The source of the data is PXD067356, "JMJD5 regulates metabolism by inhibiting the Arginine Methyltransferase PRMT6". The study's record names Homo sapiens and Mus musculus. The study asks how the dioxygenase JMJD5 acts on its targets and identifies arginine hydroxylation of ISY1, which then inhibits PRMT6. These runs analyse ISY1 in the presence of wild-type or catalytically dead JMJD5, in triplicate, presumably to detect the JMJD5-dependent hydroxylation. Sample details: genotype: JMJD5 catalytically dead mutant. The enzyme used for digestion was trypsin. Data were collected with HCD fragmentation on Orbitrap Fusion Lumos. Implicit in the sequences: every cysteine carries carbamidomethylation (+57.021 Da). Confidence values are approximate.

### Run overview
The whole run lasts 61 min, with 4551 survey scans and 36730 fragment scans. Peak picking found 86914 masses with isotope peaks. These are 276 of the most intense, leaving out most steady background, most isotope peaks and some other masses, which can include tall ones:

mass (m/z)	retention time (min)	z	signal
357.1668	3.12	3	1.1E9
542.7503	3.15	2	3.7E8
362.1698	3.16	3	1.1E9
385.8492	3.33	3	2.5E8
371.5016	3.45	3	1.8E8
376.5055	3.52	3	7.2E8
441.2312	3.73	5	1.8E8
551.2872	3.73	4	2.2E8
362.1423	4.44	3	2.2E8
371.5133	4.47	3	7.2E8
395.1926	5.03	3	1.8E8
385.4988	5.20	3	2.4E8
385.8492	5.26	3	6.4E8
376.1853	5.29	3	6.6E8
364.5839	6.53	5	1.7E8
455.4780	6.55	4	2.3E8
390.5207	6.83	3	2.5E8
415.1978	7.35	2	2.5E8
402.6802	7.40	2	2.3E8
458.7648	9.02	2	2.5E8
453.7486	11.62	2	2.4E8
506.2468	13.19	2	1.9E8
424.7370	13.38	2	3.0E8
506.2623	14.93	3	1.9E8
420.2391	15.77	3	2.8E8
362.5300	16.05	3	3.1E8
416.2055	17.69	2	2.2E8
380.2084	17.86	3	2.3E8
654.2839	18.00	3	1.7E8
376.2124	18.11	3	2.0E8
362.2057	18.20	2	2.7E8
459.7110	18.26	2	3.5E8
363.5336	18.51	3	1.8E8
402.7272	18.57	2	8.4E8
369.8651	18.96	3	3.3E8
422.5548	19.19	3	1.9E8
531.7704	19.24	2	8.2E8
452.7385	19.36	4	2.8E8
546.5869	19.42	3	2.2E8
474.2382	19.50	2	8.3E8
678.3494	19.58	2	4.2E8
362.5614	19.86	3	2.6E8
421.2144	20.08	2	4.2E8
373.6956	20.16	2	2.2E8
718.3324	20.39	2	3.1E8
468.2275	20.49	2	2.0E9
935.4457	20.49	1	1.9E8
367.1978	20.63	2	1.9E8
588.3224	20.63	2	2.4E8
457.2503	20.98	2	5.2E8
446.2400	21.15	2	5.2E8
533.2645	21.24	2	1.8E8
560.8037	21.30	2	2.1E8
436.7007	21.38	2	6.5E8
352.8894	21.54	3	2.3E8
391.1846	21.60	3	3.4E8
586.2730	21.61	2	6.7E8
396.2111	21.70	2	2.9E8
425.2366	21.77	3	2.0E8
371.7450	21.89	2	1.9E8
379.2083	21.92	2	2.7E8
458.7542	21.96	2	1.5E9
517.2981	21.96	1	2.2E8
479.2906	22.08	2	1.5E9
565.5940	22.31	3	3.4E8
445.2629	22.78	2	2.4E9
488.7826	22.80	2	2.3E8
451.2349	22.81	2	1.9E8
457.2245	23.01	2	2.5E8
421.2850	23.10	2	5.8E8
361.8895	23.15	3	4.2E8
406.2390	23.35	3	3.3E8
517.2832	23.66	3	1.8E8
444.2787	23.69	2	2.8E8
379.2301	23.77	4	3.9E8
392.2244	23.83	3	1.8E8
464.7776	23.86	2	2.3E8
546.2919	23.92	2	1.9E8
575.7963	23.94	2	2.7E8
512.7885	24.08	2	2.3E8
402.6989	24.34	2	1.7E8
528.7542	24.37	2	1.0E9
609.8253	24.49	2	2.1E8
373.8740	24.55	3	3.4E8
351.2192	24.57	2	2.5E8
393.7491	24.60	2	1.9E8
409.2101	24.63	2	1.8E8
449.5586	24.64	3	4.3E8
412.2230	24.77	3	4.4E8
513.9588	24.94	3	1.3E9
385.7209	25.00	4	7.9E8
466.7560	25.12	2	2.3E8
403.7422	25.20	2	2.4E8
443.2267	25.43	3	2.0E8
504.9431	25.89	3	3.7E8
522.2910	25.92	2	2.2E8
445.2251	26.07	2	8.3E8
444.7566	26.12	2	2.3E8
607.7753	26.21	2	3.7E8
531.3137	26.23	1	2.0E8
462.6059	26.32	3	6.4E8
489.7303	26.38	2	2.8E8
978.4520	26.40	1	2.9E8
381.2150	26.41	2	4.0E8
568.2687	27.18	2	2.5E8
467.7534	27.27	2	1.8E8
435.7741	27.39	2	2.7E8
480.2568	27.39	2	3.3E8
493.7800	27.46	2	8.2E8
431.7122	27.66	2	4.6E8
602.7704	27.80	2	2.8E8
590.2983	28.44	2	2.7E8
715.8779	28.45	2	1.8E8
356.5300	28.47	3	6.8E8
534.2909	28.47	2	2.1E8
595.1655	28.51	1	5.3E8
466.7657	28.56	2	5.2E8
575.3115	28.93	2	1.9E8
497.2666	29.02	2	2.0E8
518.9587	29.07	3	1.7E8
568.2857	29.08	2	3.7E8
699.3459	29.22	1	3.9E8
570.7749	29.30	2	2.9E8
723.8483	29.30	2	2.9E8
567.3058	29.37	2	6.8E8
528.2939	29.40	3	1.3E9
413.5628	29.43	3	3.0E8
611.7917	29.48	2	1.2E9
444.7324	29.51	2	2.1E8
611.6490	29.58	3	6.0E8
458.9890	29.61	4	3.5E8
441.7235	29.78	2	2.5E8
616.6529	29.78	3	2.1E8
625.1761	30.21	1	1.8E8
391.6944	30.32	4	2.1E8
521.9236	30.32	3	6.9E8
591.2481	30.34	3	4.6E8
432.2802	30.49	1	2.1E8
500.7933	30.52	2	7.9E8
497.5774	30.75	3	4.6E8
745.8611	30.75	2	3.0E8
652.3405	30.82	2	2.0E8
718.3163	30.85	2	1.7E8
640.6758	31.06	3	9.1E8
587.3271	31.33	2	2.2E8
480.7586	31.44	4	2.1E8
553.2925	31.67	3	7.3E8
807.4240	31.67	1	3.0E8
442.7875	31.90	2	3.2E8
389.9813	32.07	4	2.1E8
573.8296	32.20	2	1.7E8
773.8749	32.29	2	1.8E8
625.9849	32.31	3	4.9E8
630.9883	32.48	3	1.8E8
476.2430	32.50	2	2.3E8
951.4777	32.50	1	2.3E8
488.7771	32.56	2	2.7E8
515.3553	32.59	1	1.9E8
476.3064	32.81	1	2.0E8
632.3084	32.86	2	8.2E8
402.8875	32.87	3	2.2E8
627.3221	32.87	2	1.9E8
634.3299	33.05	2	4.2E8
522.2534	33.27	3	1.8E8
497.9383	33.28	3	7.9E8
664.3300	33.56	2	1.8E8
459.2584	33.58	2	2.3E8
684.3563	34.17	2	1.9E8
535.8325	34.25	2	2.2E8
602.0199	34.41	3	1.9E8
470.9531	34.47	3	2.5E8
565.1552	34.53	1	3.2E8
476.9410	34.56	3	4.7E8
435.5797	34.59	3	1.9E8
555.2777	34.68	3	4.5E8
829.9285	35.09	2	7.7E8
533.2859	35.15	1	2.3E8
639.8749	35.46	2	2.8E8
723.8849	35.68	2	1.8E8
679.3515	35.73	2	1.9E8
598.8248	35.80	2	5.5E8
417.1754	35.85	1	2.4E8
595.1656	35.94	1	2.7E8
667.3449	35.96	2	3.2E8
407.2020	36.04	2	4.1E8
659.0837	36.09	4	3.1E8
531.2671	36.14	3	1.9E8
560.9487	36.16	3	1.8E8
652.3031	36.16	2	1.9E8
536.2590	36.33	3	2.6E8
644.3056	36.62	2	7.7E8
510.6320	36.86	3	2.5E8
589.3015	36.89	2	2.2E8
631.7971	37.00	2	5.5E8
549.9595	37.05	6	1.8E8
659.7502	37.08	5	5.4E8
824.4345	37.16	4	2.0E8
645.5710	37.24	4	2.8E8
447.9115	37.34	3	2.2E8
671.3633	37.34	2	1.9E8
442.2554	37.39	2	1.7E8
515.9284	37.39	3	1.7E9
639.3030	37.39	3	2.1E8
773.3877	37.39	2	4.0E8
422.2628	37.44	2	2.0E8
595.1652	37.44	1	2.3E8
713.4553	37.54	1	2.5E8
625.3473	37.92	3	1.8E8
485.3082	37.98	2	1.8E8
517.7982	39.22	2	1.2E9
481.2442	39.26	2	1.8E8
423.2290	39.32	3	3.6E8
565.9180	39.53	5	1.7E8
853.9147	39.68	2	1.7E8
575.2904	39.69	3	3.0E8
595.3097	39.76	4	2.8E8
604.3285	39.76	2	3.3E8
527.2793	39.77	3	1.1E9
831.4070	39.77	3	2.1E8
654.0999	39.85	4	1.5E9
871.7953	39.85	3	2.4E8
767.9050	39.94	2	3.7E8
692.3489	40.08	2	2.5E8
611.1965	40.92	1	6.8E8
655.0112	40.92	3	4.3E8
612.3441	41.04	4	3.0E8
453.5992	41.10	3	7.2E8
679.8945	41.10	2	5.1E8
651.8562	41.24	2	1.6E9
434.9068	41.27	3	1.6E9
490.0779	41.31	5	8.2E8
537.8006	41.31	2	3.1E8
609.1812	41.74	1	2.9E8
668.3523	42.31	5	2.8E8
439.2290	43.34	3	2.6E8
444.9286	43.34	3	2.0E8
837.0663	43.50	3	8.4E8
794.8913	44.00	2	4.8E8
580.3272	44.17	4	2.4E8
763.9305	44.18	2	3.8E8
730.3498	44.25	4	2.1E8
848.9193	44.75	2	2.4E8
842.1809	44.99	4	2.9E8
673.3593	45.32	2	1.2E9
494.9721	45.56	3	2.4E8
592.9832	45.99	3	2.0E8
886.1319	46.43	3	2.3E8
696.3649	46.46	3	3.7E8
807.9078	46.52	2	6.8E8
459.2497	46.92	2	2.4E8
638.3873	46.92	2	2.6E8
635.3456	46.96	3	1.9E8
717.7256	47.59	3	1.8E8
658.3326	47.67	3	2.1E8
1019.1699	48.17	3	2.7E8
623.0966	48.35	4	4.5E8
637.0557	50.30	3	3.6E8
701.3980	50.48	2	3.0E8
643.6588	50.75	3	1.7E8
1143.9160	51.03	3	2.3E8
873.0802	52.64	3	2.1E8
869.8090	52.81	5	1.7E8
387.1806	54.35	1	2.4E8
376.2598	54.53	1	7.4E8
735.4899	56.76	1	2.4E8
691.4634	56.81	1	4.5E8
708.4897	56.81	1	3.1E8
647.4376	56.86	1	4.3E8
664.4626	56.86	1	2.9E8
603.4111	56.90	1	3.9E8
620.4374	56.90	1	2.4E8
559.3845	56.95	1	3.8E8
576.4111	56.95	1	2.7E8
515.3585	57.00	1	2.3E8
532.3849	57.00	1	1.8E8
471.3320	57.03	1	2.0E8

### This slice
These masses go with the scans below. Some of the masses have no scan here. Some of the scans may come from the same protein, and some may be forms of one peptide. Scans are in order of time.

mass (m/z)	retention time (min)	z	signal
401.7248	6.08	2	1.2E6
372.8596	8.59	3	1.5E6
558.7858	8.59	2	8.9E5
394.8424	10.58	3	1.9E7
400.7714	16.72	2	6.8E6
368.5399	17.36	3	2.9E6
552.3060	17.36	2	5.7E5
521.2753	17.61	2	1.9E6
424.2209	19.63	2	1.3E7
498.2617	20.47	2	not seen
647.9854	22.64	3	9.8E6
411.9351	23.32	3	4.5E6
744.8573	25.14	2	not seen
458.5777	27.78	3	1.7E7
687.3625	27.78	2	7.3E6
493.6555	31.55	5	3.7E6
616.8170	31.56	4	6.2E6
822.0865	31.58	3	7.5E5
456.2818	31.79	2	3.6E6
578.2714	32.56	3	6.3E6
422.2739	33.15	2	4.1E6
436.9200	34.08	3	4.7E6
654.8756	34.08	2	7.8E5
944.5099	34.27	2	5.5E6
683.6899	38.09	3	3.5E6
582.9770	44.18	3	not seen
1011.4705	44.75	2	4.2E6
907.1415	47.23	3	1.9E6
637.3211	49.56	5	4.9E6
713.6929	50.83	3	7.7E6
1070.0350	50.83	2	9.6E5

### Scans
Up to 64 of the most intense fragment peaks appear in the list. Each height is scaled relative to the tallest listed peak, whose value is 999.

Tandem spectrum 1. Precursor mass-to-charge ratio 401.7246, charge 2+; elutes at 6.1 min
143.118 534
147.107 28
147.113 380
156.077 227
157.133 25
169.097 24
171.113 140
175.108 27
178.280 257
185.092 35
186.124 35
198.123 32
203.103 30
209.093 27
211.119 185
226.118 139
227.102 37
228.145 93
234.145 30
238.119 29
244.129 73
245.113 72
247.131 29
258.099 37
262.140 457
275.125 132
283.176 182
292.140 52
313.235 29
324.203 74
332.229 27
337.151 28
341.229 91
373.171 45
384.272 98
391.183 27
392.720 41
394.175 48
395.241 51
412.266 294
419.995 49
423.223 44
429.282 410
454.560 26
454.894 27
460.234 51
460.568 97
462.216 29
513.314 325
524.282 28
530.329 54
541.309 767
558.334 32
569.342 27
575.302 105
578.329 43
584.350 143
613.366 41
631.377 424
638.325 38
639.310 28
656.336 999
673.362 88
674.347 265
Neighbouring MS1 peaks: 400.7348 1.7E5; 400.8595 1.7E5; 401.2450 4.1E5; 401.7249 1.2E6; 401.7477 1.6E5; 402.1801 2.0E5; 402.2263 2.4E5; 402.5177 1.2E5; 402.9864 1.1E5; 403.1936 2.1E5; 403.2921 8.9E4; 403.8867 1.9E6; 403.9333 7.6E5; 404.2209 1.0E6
Ion assignments:
147.113,y1
262.140,y2
391.183,y3
462.216,y4
575.302,y5
228.145,b2
341.229,b3
412.266,b4
541.309,b5
656.336,b6
244.129,y2-H2O
245.113,y2-NH3
373.171,y3-H2O
211.119,b2-NH3
324.203,b3-NH3
395.241,b4-NH3
198.123,b4-NH3 2+
524.282,b5-NH3
638.325,b6-H2O
639.310,b6-NH3
313.235,a3
384.272,a4
513.314,a5
392.720,p-H2O 2+
Putative IDs:
#1 ARLAEDK, 99%
Protein: Centrosome and spindle pole-associated protein 1 (CSPP1, Q1MSJ5) (or a close relative)

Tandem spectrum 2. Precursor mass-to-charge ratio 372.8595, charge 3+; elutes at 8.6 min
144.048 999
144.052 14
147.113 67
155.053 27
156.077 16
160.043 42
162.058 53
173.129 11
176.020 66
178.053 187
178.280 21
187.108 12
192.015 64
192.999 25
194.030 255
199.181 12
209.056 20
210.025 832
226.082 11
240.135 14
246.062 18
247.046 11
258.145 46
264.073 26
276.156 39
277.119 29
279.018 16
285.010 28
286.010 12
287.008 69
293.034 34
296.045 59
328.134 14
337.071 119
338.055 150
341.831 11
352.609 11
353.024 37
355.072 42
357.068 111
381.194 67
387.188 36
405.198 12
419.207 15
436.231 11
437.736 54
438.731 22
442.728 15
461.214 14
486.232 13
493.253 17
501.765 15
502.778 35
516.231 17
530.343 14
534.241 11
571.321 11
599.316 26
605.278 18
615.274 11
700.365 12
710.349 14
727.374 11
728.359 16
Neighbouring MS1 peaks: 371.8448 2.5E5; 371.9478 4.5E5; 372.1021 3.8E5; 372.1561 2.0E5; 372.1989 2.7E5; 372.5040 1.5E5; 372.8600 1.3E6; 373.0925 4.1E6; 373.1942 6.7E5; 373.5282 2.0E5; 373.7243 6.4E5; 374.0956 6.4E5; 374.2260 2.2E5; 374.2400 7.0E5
Ion assignments:
147.113,y1
276.156,y2
405.198,y3
534.241,y4
605.278,y5
381.194,y6 2+
437.736,y7 2+
501.765,y8 2+
258.145,y2-H2O
387.188,y3-H2O
516.231,y4-H2O
493.253,y8-NH3 2+
226.082,b2-NH3
Putative IDs:
#1 NQLRAEEEK, 90%
Protein: Centrosome and spindle pole-associated protein 1 (CSPP1, Q1MSJ5)

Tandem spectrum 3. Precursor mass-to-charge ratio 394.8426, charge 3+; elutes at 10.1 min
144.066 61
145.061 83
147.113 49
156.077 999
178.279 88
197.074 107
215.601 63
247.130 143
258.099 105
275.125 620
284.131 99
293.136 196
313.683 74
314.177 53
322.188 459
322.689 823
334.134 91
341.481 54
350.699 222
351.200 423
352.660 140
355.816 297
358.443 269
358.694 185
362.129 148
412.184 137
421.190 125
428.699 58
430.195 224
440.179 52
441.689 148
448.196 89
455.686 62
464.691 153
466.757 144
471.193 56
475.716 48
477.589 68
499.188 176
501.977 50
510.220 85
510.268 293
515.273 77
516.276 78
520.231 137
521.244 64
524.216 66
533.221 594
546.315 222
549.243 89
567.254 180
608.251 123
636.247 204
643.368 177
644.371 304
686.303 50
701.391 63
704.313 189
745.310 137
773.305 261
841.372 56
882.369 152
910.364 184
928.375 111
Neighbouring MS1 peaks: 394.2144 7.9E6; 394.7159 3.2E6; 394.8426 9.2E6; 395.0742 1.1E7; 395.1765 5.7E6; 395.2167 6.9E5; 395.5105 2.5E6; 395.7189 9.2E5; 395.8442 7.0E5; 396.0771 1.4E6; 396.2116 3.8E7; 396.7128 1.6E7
Ion assignments: no ion series assigned
Putative IDs: no peptide assigned

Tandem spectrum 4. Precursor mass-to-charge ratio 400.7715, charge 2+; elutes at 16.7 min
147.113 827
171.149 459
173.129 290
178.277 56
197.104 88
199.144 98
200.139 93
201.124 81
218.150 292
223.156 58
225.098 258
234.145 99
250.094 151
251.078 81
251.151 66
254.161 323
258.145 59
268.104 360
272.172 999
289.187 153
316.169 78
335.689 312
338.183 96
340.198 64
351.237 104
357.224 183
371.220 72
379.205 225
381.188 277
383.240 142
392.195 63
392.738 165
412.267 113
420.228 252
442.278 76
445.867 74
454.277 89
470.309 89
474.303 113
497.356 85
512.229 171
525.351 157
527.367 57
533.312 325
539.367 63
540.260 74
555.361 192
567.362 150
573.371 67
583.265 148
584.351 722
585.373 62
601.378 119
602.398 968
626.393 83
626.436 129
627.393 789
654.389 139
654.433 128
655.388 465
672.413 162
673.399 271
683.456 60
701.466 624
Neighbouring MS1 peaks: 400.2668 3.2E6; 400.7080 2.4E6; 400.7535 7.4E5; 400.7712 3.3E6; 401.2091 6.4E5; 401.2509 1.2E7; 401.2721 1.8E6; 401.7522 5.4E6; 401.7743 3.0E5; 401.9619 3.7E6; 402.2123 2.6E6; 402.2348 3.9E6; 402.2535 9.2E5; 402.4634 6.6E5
Ion assignments:
147.113,y1
602.398,y5
701.466,y6
351.237,y6 2+
199.144,b2
442.278,b4
555.361,b5
654.433,b6
497.356,y4-H2O
585.373,y5-NH3
683.456,y6-H2O
171.149,a2
527.367,a5
626.436,a6
357.224,SRL internal
Putative IDs:
#1 VVSRLVK, 90%
Protein: THO complex subunit 5 (THOC5, Q13769)

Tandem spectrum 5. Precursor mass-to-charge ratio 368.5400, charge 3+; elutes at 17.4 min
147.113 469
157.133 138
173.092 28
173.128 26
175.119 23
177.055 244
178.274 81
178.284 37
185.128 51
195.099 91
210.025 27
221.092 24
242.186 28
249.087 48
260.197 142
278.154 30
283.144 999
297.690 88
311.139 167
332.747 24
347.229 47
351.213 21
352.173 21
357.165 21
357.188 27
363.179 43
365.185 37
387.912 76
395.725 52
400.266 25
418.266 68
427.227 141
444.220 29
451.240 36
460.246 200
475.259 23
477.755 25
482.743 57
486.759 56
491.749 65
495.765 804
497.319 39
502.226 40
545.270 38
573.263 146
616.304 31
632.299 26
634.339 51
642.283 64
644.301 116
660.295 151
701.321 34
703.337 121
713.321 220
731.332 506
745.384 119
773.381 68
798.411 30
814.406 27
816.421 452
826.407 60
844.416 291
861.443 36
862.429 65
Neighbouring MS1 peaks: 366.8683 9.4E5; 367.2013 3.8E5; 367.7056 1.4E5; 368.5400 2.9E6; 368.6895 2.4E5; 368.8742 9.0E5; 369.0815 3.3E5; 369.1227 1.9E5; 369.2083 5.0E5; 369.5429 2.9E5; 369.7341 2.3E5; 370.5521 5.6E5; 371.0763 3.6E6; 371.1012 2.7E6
Ion assignments:
147.113,y1
260.197,y2
347.229,y3
418.266,y4
634.339,y6
395.725,y7 2+
460.246,y8 2+
495.765,y9 2+
185.128,b2
844.416,b8
242.186,y2-H2O
451.240,y8-H2O 2+
486.759,y9-H2O 2+
826.407,b8-H2O
157.133,a2
816.421,a8
357.188,AER internal
444.220,AERS internal
502.226,ERSE internal
Putative IDs:
#1 LAERSEASLK, 99%
Protein: U3 small nucleolar RNA-associated protein 14 homolog C (UTP14C, Q5TAP6) (or a close relative)

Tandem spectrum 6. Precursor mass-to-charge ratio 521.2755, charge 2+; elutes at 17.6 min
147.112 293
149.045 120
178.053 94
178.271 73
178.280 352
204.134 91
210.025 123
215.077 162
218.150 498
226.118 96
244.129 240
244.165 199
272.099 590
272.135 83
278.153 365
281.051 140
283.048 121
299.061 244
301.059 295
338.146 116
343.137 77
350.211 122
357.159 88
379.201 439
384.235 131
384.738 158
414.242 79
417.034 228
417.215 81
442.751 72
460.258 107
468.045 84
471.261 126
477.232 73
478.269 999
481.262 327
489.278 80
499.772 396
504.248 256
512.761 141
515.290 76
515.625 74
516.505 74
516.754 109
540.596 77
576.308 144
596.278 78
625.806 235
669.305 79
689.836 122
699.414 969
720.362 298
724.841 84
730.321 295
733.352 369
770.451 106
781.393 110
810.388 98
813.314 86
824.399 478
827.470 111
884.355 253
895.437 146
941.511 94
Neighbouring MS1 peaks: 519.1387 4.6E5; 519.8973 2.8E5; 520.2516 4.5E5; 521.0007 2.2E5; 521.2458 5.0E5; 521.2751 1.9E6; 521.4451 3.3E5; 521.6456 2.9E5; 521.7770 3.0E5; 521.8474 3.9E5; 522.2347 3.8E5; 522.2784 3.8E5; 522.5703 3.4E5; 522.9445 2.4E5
Ion assignments:
147.112,y1
218.150,y2
489.278,y4
699.414,y6
350.211,y6 2+
770.451,y7
827.470,y8
414.242,y8 2+
442.751,y9 2+
941.511,y10
471.261,y10 2+
215.077,b3
272.099,b4
343.137,b5
824.399,b9
895.437,b10
512.761,p-NH3 2+
226.118,GAP internal
Putative IDs:
#1 [Carbamyl]-GGGGAPLRDAK, 85%
Protein: Centrosome and spindle pole-associated protein 1 (CSPP1, Q1MSJ5)

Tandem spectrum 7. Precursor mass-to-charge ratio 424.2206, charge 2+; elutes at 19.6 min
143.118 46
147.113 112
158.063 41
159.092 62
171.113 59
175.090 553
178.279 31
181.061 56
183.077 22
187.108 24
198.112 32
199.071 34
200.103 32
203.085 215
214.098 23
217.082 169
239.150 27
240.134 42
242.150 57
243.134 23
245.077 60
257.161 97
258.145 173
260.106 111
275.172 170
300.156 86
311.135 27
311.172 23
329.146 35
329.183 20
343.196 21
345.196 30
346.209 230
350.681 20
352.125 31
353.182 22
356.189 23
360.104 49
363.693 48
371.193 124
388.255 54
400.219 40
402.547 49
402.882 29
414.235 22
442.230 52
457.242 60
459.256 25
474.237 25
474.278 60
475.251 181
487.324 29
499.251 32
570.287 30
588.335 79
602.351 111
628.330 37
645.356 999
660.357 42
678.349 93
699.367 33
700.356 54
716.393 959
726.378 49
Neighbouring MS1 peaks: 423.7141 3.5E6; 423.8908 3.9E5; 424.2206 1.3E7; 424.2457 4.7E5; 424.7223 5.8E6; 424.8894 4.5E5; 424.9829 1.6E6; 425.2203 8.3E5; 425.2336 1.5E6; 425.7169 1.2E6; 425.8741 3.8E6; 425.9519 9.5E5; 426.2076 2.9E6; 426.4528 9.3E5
Ion assignments:
147.113,y1
275.172,y2
346.209,y3
475.251,y4
588.335,y5
645.356,y6
716.393,y7
203.085,b2
260.106,b3
257.161,y2-H2O
258.145,y2-NH3
329.183,y3-NH3
457.242,y4-H2O
628.330,y6-NH3
699.367,y7-NH3
175.090,a2
143.118,GL-CO internal
171.113,GL internal
200.103,AQ internal
242.150,AGL internal
243.134,LE internal
300.156,GLE internal
311.135,EAQ-H2O internal
329.146,EAQ internal
371.193,AGLE internal
442.230,LEAQ internal
Putative IDs:
#1 MAGLEAQK, 99%
Protein: Tyrosine-protein phosphatase non-receptor type 14 (PTPN14, Q15678)

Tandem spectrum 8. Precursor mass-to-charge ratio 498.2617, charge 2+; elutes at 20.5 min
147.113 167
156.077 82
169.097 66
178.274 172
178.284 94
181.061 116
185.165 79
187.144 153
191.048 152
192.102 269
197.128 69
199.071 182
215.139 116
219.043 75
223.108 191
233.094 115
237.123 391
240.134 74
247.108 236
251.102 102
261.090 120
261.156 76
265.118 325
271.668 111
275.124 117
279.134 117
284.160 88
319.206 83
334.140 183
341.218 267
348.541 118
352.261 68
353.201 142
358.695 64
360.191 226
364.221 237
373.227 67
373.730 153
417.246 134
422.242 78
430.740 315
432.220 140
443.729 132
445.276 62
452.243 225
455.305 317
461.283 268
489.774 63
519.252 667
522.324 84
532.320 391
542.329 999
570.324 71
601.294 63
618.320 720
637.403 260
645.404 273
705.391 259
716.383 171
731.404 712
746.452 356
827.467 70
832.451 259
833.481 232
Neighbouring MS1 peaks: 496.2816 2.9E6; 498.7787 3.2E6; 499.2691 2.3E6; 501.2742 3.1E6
Ion assignments:
147.113,y1
261.156,y2
432.220,y4
519.252,y5
618.320,y6
731.404,y7
832.451,y8
265.118,b2
601.294,y6-NH3
247.108,b2-H2O
360.191,b3-H2O
237.123,a2
Putative IDs:
#1 YTIVSGNNK, 99%
Protein: Protocadherin-9 (PCDH9, Q9HC56)

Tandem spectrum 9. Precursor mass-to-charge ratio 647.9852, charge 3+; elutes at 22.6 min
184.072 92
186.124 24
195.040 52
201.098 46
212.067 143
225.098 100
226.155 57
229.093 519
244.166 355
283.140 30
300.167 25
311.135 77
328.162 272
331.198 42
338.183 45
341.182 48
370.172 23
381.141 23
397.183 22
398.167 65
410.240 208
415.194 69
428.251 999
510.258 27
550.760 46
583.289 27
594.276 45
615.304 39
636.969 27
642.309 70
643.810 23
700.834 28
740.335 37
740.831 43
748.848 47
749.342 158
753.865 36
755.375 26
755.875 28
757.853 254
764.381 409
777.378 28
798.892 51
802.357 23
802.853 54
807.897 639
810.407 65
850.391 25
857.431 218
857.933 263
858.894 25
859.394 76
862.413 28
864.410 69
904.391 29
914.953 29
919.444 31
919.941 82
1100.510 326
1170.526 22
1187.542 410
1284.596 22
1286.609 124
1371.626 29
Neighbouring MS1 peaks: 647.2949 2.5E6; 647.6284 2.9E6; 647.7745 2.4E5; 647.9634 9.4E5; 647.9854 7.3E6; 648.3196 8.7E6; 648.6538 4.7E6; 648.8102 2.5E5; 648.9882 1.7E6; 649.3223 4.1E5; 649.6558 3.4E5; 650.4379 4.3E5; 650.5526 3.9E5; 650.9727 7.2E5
Ion assignments:
244.166,y2
331.198,y3
428.251,y4
777.378,y7
864.410,y8
764.381,y14 2+
807.897,y15 2+
857.431,y16 2+
229.093,b2
328.162,b3
415.194,b4
583.289,b11 2+
757.853,b14 2+
226.155,y2-H2O
410.240,y4-H2O
755.375,y14-H2O 2+
755.875,y14-NH3 2+
798.892,y15-H2O 2+
212.067,b2-NH3
311.135,b3-NH3
397.183,b4-H2O
398.167,b4-NH3
748.848,b14-H2O 2+
749.342,b14-NH3 2+
201.098,a2
300.167,a3
642.309,p-NH3 3+
225.098,SH internal
857.933,y16 2+ iso1
Putative IDs:
#1 NNVSPVSRSHSFSDPSPK, 90%
Protein: Isoform 5 of Mitogen-activated protein kinase kinase kinase kinase 4 (MAP4K4, O95819-5) (or a close relative)

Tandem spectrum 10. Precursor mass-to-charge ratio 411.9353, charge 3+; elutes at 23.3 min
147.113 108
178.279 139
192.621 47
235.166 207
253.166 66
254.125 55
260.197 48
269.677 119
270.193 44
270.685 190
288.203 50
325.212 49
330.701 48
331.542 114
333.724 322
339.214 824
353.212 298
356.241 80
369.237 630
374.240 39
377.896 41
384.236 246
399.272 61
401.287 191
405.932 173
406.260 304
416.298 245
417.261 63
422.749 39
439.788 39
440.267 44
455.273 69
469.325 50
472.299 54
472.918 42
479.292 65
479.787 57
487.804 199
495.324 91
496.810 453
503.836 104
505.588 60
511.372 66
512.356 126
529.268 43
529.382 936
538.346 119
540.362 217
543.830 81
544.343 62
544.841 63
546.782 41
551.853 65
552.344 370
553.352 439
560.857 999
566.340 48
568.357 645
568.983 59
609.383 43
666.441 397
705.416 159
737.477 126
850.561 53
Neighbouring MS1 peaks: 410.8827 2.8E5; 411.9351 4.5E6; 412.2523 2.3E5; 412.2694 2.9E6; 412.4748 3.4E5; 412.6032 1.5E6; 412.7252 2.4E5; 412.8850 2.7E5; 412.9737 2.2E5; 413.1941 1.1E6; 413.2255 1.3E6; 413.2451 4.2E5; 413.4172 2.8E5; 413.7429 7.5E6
Ion assignments:
147.113,y1
260.197,y2
416.298,y3
529.382,y4
666.441,y5
333.724,y5 2+
737.477,y6
850.561,y7
503.836,y8 2+
560.857,y9 2+
374.240,y9 3+
384.236,b3
192.621,b3 2+
568.357,b5
705.416,b6
353.212,b6 2+
487.804,b8 2+
544.343,b9 2+
399.272,y3-NH3
511.372,y4-H2O
512.356,y4-NH3
325.212,y5-NH3 2+
495.324,y8-NH3 2+
552.344,y9-NH3 2+
479.292,b8-NH3 2+
356.241,a3
540.362,a5
405.932,p-H2O 3+
406.260,p-NH3 3+
270.193,RL internal
455.273,NRLA internal
544.841,b9 2+ iso1
Putative IDs:
#1 LNRLAHIRLK, 99%
Protein: THO complex subunit 5 (THOC5, Q13769)

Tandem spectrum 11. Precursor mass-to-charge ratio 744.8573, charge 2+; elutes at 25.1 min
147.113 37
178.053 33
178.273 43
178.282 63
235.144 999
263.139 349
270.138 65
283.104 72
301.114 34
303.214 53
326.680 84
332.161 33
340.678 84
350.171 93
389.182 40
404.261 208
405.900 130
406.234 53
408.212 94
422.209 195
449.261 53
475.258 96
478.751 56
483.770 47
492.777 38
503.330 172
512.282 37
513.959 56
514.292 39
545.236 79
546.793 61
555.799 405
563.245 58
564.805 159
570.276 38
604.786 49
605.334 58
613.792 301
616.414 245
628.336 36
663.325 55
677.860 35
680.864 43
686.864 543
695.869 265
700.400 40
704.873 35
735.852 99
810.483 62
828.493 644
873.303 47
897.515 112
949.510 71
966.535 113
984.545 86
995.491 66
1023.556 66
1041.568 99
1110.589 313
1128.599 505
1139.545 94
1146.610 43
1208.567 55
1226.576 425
Ion assignments:
147.113,y1
303.214,y2
404.261,y3
503.330,y4
616.414,y5
828.493,y7
995.491,y8
1139.545,y10
570.276,y10 2+
1226.576,y11
613.792,y11 2+
663.325,y12 2+
263.139,b2
350.171,b3
873.303,b8
810.483,y7-H2O
406.234,y7-NH3 2+
897.515,y8-H3PO4
449.261,y8-H3PO4 2+
984.545,y9-H3PO4
492.777,y9-H3PO4 2+
1041.568,y10-H3PO4
1128.599,y11-H3PO4
1208.567,y11-H2O
564.805,y11-H3PO4 2+
604.786,y11-H2O 2+
332.161,b3-H2O
389.182,b4-H2O
563.245,b6-H3PO4
235.144,a2
695.869,p-H3PO4 2+
735.852,p-H2O 2+
Putative IDs:
#1 YVSGSS[Phospho]PDLVTRK, 99%
Protein: Tyrosine-protein phosphatase non-receptor type 14 (PTPN14, Q15678)

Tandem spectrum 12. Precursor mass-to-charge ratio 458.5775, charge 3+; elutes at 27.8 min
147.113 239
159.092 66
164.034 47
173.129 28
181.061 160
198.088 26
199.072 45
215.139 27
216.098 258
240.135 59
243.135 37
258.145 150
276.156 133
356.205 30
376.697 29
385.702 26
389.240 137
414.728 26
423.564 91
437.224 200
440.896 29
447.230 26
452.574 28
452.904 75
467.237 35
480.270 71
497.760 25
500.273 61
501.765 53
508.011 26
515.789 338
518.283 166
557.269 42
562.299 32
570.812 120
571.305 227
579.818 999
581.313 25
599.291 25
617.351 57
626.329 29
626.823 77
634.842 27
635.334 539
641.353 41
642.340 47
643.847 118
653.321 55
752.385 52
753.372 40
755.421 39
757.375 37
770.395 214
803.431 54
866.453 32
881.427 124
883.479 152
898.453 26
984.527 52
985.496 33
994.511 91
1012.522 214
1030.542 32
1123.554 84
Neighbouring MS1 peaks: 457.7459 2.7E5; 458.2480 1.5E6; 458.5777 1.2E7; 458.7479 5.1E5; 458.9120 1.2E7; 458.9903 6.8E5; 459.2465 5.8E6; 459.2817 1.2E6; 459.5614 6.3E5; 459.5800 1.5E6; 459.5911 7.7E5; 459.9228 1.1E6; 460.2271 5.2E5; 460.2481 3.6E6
Ion assignments:
147.113,y1
276.156,y2
389.240,y3
518.283,y4
617.351,y5
803.431,y6
480.270,y7 2+
515.789,y8 2+
579.818,y9 2+
643.847,y10 2+
216.098,b2
757.375,b6
985.496,b8
258.145,y2-H2O
500.273,y4-H2O
570.812,y9-H2O 2+
634.842,y10-H2O 2+
635.334,y10-NH3 2+
198.088,b2-H2O
199.072,b2-NH3
452.574,p-H2O 3+
452.904,p-NH3 3+
215.139,EL-CO internal
243.135,EL internal
356.205,QAR internal
159.092,imm W
Putative IDs:
#1 SQQARWVELEK, 99%
Protein: Tyrosine-protein phosphatase non-receptor type 14 (PTPN14, Q15678)

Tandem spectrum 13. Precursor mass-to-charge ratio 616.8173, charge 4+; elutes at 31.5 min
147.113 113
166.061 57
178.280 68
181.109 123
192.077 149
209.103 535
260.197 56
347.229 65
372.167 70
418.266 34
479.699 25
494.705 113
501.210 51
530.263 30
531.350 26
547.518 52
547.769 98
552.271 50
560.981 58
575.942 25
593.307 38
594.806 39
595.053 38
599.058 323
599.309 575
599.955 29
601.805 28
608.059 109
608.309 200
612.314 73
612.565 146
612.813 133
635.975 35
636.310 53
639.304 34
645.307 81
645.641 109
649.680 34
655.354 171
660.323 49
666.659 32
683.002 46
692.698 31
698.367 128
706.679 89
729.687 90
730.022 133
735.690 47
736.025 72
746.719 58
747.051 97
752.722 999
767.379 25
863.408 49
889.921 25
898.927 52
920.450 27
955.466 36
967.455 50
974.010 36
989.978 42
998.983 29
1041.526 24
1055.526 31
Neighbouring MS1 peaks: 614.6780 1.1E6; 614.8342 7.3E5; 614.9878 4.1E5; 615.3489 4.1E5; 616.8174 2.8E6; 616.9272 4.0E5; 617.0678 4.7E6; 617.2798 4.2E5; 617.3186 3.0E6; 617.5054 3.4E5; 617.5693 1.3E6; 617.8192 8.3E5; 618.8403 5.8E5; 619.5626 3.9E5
Ion assignments:
147.113,y1
260.197,y2
347.229,y3
418.266,y4
531.350,y5
560.981,y14 3+
655.354,y17 3+
698.367,y18 3+
752.722,y19 3+
599.058,y20 4+
209.103,b2
372.167,b3
501.210,b4
898.927,b15 2+
967.455,b16 2+
645.307,b16 3+
683.002,b17 3+
706.679,b18 3+
735.690,b19 3+
974.010,y17-NH3 2+
889.921,b15-H2O 2+
181.109,a2
612.314,p-H2O 4+
612.565,p-NH3 4+
599.309,y20 4+ iso1
612.813,p-NH3 4+ iso1
645.641,b16 3+ iso1
736.025,b19 3+ iso1
Putative IDs:
#1 AHYEPADRAREVQWSHLASLK, 99%
Protein: Isoform 5 of Mitogen-activated protein kinase kinase kinase kinase 4 (MAP4K4, O95819-5)

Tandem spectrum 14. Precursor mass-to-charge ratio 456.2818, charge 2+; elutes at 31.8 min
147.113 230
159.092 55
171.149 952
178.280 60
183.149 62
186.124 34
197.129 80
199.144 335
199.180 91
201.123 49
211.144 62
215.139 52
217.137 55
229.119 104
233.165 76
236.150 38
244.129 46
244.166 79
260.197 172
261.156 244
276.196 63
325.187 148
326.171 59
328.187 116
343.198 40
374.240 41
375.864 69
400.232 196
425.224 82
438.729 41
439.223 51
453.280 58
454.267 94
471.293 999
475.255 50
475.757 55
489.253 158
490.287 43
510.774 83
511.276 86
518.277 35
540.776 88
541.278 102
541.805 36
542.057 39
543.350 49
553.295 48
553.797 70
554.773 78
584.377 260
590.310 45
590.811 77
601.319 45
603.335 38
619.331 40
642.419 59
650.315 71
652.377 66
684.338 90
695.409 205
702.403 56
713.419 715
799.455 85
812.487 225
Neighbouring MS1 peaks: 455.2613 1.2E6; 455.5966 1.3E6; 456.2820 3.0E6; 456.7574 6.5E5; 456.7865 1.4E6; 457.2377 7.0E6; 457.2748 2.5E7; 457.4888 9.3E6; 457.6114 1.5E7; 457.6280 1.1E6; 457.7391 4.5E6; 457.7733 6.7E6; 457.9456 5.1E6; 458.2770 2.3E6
Ion assignments:
147.113,y1
261.156,y2
374.240,y3
471.293,y4
236.150,y4 2+
584.377,y5
713.419,y6
812.487,y7
199.144,b2
328.187,b3
244.129,y2-NH3
453.280,y4-H2O
454.267,y4-NH3
695.409,y6-H2O
171.149,a2
183.149,LP-CO internal
201.123,VE-CO internal
211.144,LP internal
229.119,VE internal
325.187,PLN internal
Putative IDs:
#1 VVELPLNK, 99%
Protein: U3 small nucleolar RNA-associated protein 14 homolog C (UTP14C, Q5TAP6)

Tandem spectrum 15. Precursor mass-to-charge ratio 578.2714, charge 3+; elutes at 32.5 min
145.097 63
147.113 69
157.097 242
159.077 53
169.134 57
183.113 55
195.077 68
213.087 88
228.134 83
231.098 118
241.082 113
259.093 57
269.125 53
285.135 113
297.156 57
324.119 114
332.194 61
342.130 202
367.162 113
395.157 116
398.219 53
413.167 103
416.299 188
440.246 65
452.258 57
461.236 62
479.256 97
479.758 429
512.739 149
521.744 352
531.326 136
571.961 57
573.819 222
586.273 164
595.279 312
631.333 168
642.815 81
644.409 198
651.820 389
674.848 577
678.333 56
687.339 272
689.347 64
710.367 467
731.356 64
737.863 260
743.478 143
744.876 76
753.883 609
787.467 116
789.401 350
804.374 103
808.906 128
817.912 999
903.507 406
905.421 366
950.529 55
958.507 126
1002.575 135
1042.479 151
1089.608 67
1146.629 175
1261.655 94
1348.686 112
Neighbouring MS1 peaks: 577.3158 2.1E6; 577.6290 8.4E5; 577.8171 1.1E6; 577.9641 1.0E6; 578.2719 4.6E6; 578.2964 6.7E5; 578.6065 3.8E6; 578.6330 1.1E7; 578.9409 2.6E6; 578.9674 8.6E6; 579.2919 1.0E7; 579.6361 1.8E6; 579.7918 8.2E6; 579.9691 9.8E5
Ion assignments:
147.113,y1
332.194,y3
461.236,y4
689.347,y6
804.374,y7
905.421,y8
1042.479,y9
521.744,y9 2+
595.279,y10 2+
651.820,y11 2+
687.339,y12 2+
737.863,y13 2+
259.093,b2
512.739,y9-H2O 2+
586.273,y10-H2O 2+
642.815,y11-H2O 2+
678.333,y12-H2O 2+
241.082,b2-H2O
342.130,b3-H2O
413.167,b4-H2O
231.098,a2
398.219,LFH internal
Putative IDs:
#1 EETALFHTDDIENAK, 99%
Protein: Tyrosine-protein phosphatase non-receptor type 14 (PTPN14, Q15678)
Another precursor seems to contribute: VGASASDGSVCVLDLRK, 3+, precursor 578.63. Ions: b2 157.097, b3 228.134, y3 416.299, y4 531.326, y5 644.409, y6 743.478, y7 903.507, y8 1002.575, y9 1089.608, y10 1146.629, y11 1261.655, y12 1348.686

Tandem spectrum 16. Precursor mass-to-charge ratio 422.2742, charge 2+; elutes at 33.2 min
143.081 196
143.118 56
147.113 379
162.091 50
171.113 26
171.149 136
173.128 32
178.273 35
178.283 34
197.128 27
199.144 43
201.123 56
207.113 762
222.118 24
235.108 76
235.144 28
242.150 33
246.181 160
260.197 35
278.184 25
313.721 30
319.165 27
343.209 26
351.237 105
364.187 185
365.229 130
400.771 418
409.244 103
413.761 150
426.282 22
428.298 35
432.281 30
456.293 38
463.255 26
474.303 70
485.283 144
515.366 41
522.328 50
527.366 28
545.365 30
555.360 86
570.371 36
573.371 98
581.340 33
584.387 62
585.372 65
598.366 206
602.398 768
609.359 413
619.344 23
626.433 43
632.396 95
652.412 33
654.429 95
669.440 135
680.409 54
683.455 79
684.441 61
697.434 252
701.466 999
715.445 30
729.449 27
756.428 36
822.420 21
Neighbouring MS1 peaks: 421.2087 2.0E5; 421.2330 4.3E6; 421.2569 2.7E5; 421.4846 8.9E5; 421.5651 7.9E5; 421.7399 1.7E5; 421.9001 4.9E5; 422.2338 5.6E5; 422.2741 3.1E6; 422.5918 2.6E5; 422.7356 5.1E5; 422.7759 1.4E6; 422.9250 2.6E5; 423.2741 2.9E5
Relative to scan 4, this peptide measures about 43.01 Da heavier. The peaks in common include that scan's y1, y5, y6 and y6 2+. Moved by the same mass: scan 4's b2 to 242.150, b4 to 485.283, b5 to 598.366, b6 to 697.434.
Ion assignments:
147.113,y1
246.181,y2
515.366,y4
602.398,y5
701.466,y6
351.237,y6 2+
143.081,b1
242.150,b2
485.283,b4
598.366,b5
697.434,b6
584.387,y5-H2O
585.372,y5-NH3
683.455,y6-H2O
684.441,y6-NH3
581.340,b5-NH3
680.409,b6-NH3
570.371,a5
669.440,a6
413.761,p-NH3 2+
343.209,VSR internal
456.293,VSRL internal
Putative IDs:
#1 [Carbamyl]-VVSRLVK, 85%
Protein: THO complex subunit 5 (THOC5, Q13769)

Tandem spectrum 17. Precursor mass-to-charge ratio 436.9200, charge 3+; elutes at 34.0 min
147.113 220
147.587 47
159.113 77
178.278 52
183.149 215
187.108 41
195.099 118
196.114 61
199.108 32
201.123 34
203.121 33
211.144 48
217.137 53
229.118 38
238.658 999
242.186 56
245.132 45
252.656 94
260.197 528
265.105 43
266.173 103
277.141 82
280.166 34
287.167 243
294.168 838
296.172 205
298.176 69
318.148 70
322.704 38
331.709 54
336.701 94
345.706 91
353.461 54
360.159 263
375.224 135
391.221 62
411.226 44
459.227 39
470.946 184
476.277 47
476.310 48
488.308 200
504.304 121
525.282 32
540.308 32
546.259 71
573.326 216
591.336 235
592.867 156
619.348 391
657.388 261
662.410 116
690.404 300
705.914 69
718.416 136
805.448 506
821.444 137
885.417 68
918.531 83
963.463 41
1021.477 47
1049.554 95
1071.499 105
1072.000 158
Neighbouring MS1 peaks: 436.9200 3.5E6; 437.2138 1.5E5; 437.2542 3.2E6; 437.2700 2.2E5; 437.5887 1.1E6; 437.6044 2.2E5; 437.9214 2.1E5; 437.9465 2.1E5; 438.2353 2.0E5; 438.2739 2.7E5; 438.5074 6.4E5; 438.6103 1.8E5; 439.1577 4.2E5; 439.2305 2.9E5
Ion assignments:
147.113,y1
260.197,y2
375.224,y3
488.308,y4
619.348,y5
718.416,y6
805.448,y7
918.531,y8
294.168,b2
147.587,b2 2+
391.221,b3
196.114,b3 2+
504.304,b4
252.656,b4 2+
591.336,b5
296.172,b5 2+
690.404,b6
345.706,b6 2+
821.444,b7
411.226,b7 2+
1049.554,b9
525.282,b9 2+
242.186,y2-H2O
277.141,b2-NH3
187.108,b3-H2O 2+
573.326,b5-H2O
287.167,b5-H2O 2+
336.701,b6-H2O 2+
266.173,a2
476.310,a4
662.410,a6
183.149,PL-CO internal
201.123,LS internal
211.144,PL internal
217.137,ML-CO internal
229.118,LD internal
245.132,ML internal
280.166,PLS-H2O internal
298.176,PLS internal
318.148,SVM internal
360.159,MLD internal
459.227,VMLD internal
Putative IDs:
#1 RHPLSVMLDLK, 99%
Protein: THO complex subunit 5 (THOC5, Q13769)

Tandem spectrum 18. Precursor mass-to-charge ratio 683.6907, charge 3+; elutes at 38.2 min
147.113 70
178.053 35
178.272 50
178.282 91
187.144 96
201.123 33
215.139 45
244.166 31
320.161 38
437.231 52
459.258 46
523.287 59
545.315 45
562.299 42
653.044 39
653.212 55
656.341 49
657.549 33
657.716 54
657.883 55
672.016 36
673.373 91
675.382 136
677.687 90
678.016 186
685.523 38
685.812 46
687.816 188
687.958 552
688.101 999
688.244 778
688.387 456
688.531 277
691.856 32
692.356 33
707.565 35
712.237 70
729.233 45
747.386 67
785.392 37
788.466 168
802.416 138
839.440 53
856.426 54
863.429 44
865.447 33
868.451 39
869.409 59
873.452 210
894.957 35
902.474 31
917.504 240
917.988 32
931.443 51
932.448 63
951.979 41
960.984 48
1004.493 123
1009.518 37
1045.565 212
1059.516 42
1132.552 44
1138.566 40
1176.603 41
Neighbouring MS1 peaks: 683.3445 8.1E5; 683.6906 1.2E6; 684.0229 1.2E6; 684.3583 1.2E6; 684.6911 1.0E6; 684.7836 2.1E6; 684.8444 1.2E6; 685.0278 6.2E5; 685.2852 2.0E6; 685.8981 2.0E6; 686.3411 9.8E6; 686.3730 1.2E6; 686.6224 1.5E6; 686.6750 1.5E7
Ion assignments:
147.113,y1
545.315,y4
673.373,y5
802.416,y6
873.452,y7
437.231,y7 2+
1004.493,y8
1132.552,y9
865.447,y14 2+
562.299,b4
675.382,b5
788.466,b6
917.504,b7
459.258,b7 2+
1045.565,b8
523.287,b8 2+
1176.603,b9
894.957,b14 2+
951.979,b15 2+
656.341,y5-NH3
785.392,y6-NH3
856.426,y7-NH3
677.687,p-H2O 3+
678.016,p-NH3 3+
Putative IDs:
#1 YRLELLEQMAEQQRNK, 99%
Protein: Centrosome and spindle pole-associated protein 1 (CSPP1, Q1MSJ5)

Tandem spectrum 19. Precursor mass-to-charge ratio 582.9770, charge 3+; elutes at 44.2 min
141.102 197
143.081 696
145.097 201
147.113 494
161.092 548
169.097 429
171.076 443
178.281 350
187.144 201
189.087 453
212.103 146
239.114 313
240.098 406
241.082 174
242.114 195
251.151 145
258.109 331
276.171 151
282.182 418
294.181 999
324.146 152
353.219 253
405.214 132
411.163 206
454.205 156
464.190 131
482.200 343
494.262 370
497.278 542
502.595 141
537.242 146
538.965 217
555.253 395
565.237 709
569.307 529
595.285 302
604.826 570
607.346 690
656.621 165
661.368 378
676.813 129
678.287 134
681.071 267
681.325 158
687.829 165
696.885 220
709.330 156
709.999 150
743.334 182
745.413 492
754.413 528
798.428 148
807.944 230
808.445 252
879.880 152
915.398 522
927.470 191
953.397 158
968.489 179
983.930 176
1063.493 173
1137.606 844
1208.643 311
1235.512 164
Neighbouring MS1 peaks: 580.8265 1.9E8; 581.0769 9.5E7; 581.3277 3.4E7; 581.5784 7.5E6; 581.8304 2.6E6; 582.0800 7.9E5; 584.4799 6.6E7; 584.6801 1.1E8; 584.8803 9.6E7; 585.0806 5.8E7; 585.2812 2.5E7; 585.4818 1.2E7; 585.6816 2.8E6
Ion assignments:
147.113,y1
661.368,y6
798.428,y7
927.470,y8
1137.606,y10
569.307,y10 2+
1208.643,y11
604.826,y11 2+
696.885,y13 2+
745.413,y14 2+
497.278,y14 3+
258.109,b2
240.098,b2-H2O
241.082,b2-NH3
282.182,PAI internal
353.219,PAIA internal
Putative IDs:
#1 EQPAIAPIEHALSGWK, 99%
Protein: U3 small nucleolar RNA-associated protein 14 homolog C (UTP14C, Q5TAP6)

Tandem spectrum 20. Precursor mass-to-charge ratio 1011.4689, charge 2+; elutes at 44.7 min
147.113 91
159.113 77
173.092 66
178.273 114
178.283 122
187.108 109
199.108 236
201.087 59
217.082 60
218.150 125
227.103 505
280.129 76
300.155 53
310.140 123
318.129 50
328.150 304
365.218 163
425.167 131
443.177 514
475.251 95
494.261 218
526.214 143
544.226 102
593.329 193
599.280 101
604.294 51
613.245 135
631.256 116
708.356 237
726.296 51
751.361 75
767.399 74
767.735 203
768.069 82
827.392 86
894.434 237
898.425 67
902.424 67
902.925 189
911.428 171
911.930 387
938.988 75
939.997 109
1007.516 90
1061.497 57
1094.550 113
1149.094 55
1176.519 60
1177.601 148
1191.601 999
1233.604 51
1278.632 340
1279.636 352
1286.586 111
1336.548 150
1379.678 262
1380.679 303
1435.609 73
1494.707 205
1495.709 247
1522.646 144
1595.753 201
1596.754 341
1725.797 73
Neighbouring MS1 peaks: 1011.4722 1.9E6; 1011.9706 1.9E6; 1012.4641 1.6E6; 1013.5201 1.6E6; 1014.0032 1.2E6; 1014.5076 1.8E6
Ion assignments:
147.113,y1
218.150,y2
365.218,y3
494.261,y4
593.329,y5
708.356,y6
894.434,y7
1007.516,y8
1094.550,y9
1191.601,y10
1278.632,y11
1379.678,y12
1494.707,y13
1595.753,y14
911.428,y16 2+
201.087,b2
902.424,y16-H2O 2+
280.129,b3-H2O
726.296,b7-H2O
173.092,a2
310.140,PET-H2O internal
318.129,TDT internal
328.150,PET internal
443.177,PETD internal
544.226,PETDT internal
599.280,PSLWD internal
631.256,PETDTS internal
1279.636,y11 iso1
1380.679,y12 iso1
1495.709,y13 iso1
1596.754,y14 iso1
Putative IDs:
#1 EAPETDTSPSLWDVEFAK, 99%
Protein: Small ribosomal subunit protein mS31 (MRPS31, Q92665)

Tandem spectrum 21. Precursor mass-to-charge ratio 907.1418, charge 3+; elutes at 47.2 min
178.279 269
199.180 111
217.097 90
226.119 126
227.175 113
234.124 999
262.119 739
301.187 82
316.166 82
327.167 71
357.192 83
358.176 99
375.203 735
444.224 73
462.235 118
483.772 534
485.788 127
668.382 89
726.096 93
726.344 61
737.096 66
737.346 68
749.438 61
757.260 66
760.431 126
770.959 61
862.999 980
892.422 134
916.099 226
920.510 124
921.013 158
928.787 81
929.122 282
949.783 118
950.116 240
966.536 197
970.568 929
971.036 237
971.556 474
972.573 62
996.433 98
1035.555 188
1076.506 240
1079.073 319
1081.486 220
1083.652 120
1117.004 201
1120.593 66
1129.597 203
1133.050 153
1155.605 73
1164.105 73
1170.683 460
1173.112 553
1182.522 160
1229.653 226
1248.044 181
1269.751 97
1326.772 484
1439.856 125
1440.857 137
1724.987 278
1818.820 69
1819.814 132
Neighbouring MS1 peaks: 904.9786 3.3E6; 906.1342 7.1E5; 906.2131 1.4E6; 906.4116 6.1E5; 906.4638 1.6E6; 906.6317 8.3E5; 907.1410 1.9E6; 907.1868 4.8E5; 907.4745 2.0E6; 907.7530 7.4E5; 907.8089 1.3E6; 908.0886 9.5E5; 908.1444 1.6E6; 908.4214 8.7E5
Ion assignments:
760.431,y7
970.568,y9
485.788,y9 2+
1083.652,y10
1170.683,y11
1269.751,y12
1326.772,y13
1439.856,y14
770.959,y15 2+
1724.987,y17
862.999,y17 2+
920.510,y18 2+
971.036,y19 2+
1035.555,y20 2+
1079.073,y21 2+
1129.597,y22 2+
1173.112,y23 2+
1229.653,y24 2+
262.119,b2
375.203,b3
462.235,b4
1120.593,y22-H2O 2+
1164.105,y23-H2O 2+
357.192,b3-H2O
358.176,b3-NH3
444.224,b4-H2O
234.124,a2
921.013,y18 2+ iso1
1440.857,y14 iso1
Putative IDs:
#1 NFLSTSETDPSTLGVSLPIGERLSAK, 99%
Protein: Centrosome and spindle pole-associated protein 1 (CSPP1, Q1MSJ5)

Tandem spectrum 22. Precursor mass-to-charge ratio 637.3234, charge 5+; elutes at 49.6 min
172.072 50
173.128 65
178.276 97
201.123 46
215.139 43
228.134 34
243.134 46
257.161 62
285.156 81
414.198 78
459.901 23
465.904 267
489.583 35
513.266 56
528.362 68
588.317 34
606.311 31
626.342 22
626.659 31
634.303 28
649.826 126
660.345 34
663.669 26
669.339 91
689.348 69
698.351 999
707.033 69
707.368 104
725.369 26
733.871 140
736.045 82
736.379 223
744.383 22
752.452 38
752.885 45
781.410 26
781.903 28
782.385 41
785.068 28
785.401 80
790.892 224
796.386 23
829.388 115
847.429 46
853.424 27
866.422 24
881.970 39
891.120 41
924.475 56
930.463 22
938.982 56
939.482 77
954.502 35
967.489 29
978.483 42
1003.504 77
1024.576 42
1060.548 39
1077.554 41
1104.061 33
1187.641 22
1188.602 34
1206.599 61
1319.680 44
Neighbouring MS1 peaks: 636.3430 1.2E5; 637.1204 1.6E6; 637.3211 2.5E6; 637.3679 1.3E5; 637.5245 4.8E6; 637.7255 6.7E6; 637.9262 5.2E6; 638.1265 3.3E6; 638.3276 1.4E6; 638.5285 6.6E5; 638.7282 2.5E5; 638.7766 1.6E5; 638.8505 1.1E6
Ion assignments:
1319.680,y10
660.345,y10 2+
781.410,y12 2+
938.982,y15 2+
1003.504,y16 2+
669.339,y16 3+
707.033,y17 3+
736.045,y18 3+
785.068,y19 3+
285.156,b5 2+
698.351,b6
829.388,b7
930.463,y15-NH3 2+
707.368,y17 3+ iso1
736.379,y18 3+ iso1
785.401,y19 3+ iso1
939.482,y15 2+ iso1
Putative IDs:
#1 ERPVSEMFSLEDSIIEREMMIRNLEK with an M+1 precursor, 70%
Protein: Tyrosine-protein phosphatase non-receptor type 14 (PTPN14, Q15678), if the peptide is right

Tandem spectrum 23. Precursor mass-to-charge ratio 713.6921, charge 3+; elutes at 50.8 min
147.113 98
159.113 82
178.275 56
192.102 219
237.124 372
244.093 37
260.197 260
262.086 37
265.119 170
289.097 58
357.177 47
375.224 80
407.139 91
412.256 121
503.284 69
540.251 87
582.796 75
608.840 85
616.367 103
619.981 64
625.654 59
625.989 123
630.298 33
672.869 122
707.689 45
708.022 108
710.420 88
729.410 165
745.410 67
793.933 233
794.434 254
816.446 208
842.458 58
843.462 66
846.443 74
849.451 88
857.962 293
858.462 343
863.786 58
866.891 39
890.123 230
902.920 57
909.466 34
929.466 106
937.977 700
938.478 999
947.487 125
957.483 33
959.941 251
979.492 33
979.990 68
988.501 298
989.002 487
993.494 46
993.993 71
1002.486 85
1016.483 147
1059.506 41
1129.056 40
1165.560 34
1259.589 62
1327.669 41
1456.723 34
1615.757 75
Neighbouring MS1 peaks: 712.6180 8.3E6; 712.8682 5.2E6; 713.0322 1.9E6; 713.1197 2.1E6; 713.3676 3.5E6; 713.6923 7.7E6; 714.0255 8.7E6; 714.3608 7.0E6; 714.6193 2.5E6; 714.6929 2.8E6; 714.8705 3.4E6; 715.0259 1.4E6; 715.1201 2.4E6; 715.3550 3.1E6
Ion assignments:
147.113,y1
260.197,y2
375.224,y3
503.284,y4
616.367,y5
745.410,y6
816.446,y7
947.487,y8
608.840,y10 2+
672.869,y11 2+
729.410,y12 2+
793.933,y13 2+
857.962,y14 2+
937.977,y15 2+
625.654,y15 3+
988.501,y16 2+
265.119,b2
540.251,b8 2+
849.451,y14-NH3 2+
979.492,y16-H2O 2+
979.990,y16-NH3 2+
407.139,b3-H2O
237.124,a2
707.689,p-H2O 3+
708.022,p-NH3 3+
244.093,QD internal
262.086,TC internal
289.097,CQ internal
357.177,IQD internal
625.989,y15 3+ iso1
794.434,y13 2+ iso1
858.462,y14 2+ iso1
938.478,y15 2+ iso1
989.002,y16 2+ iso1
Putative IDs:
#1 YTCQELQRLMAEIQDLK, 99%
Protein: THO complex subunit 5 (THOC5, Q13769)

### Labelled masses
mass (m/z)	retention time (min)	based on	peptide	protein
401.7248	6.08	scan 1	ARLAEDK	CSPP1 (or a close relative)
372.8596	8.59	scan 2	NQLRAEEEK	CSPP1
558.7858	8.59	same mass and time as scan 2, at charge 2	NQLRAEEEK	CSPP1
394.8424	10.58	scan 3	not assigned	-
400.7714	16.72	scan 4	VVSRLVK	THOC5
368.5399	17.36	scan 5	LAERSEASLK	UTP14C (or a close relative)
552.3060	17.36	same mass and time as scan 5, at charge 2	LAERSEASLK	UTP14C (or a close relative)
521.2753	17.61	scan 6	[Carbamyl]-GGGGAPLRDAK	CSPP1
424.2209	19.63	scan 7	MAGLEAQK	PTPN14
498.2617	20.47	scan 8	YTIVSGNNK	PCDH9
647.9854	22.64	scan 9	NNVSPVSRSHSFSDPSPK	MAP4K4 (or a close relative)
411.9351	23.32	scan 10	LNRLAHIRLK	THOC5
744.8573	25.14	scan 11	YVSGSS[Phospho]PDLVTRK	PTPN14
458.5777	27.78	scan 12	SQQARWVELEK	PTPN14
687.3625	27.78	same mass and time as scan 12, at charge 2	SQQARWVELEK	PTPN14
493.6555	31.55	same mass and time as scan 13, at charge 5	AHYEPADRAREVQWSHLASLK	MAP4K4
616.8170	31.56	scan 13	AHYEPADRAREVQWSHLASLK	MAP4K4
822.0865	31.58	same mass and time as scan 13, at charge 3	AHYEPADRAREVQWSHLASLK	MAP4K4
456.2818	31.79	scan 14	VVELPLNK	UTP14C
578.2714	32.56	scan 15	EETALFHTDDIENAK	PTPN14
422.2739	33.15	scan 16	[Carbamyl]-VVSRLVK	THOC5
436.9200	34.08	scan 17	RHPLSVMLDLK	THOC5
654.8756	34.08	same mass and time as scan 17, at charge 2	RHPLSVMLDLK	THOC5
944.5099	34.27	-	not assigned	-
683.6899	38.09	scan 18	YRLELLEQMAEQQRNK	CSPP1
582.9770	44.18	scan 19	EQPAIAPIEHALSGWK	UTP14C
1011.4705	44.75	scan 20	EAPETDTSPSLWDVEFAK	MRPS31
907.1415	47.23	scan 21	NFLSTSETDPSTLGVSLPIGERLSAK	CSPP1
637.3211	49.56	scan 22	ERPVSEMFSLEDSIIEREMMIRNLEK with an M+1 precursor (uncertain)	PTPN14, if the peptide is right
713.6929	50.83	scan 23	YTCQELQRLMAEIQDLK	THOC5
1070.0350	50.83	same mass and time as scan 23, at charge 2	YTCQELQRLMAEIQDLK	THOC5

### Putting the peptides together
- Scans 1, 2, 6, 18 and 21: 5 peptides of Centrosome and spindle pole-associated protein 1 (CSPP1, Q1MSJ5). These scans cover residues 50-56, 147-172, 423-438, 674-684 and 928-936 of its 1256 residues. 1 of the peptides could also come from a close relative.
- Scans 4, 10, 16, 17 and 23: 4 peptides of THO complex subunit 5 (THOC5, Q13769). These scans cover residues 57-73, 101-110, 343-353 and 515-521 of its 683 residues.
- Scans 5, 14 and 19: 3 peptides of U3 small nucleolar RNA-associated protein 14 homolog C (UTP14C, Q5TAP6). These scans cover residues 60-69, 114-121 and 163-178 of its 766 residues. 1 of the peptides could also come from a close relative.
- Scans 7, 11, 12 and 15: 4 peptides of Tyrosine-protein phosphatase non-receptor type 14 (PTPN14, Q15678). These scans cover residues 70-80, 275-289, 589-601 and 855-862 of its 1187 residues. Scan 22 may belong here too.
- Scans 9 and 13: 2 peptides of Isoform 5 of Mitogen-activated protein kinase kinase kinase kinase 4 (MAP4K4, O95819-5). These scans cover residues 527-565 of its 1242 residues. 1 of the peptides could also come from a close relative.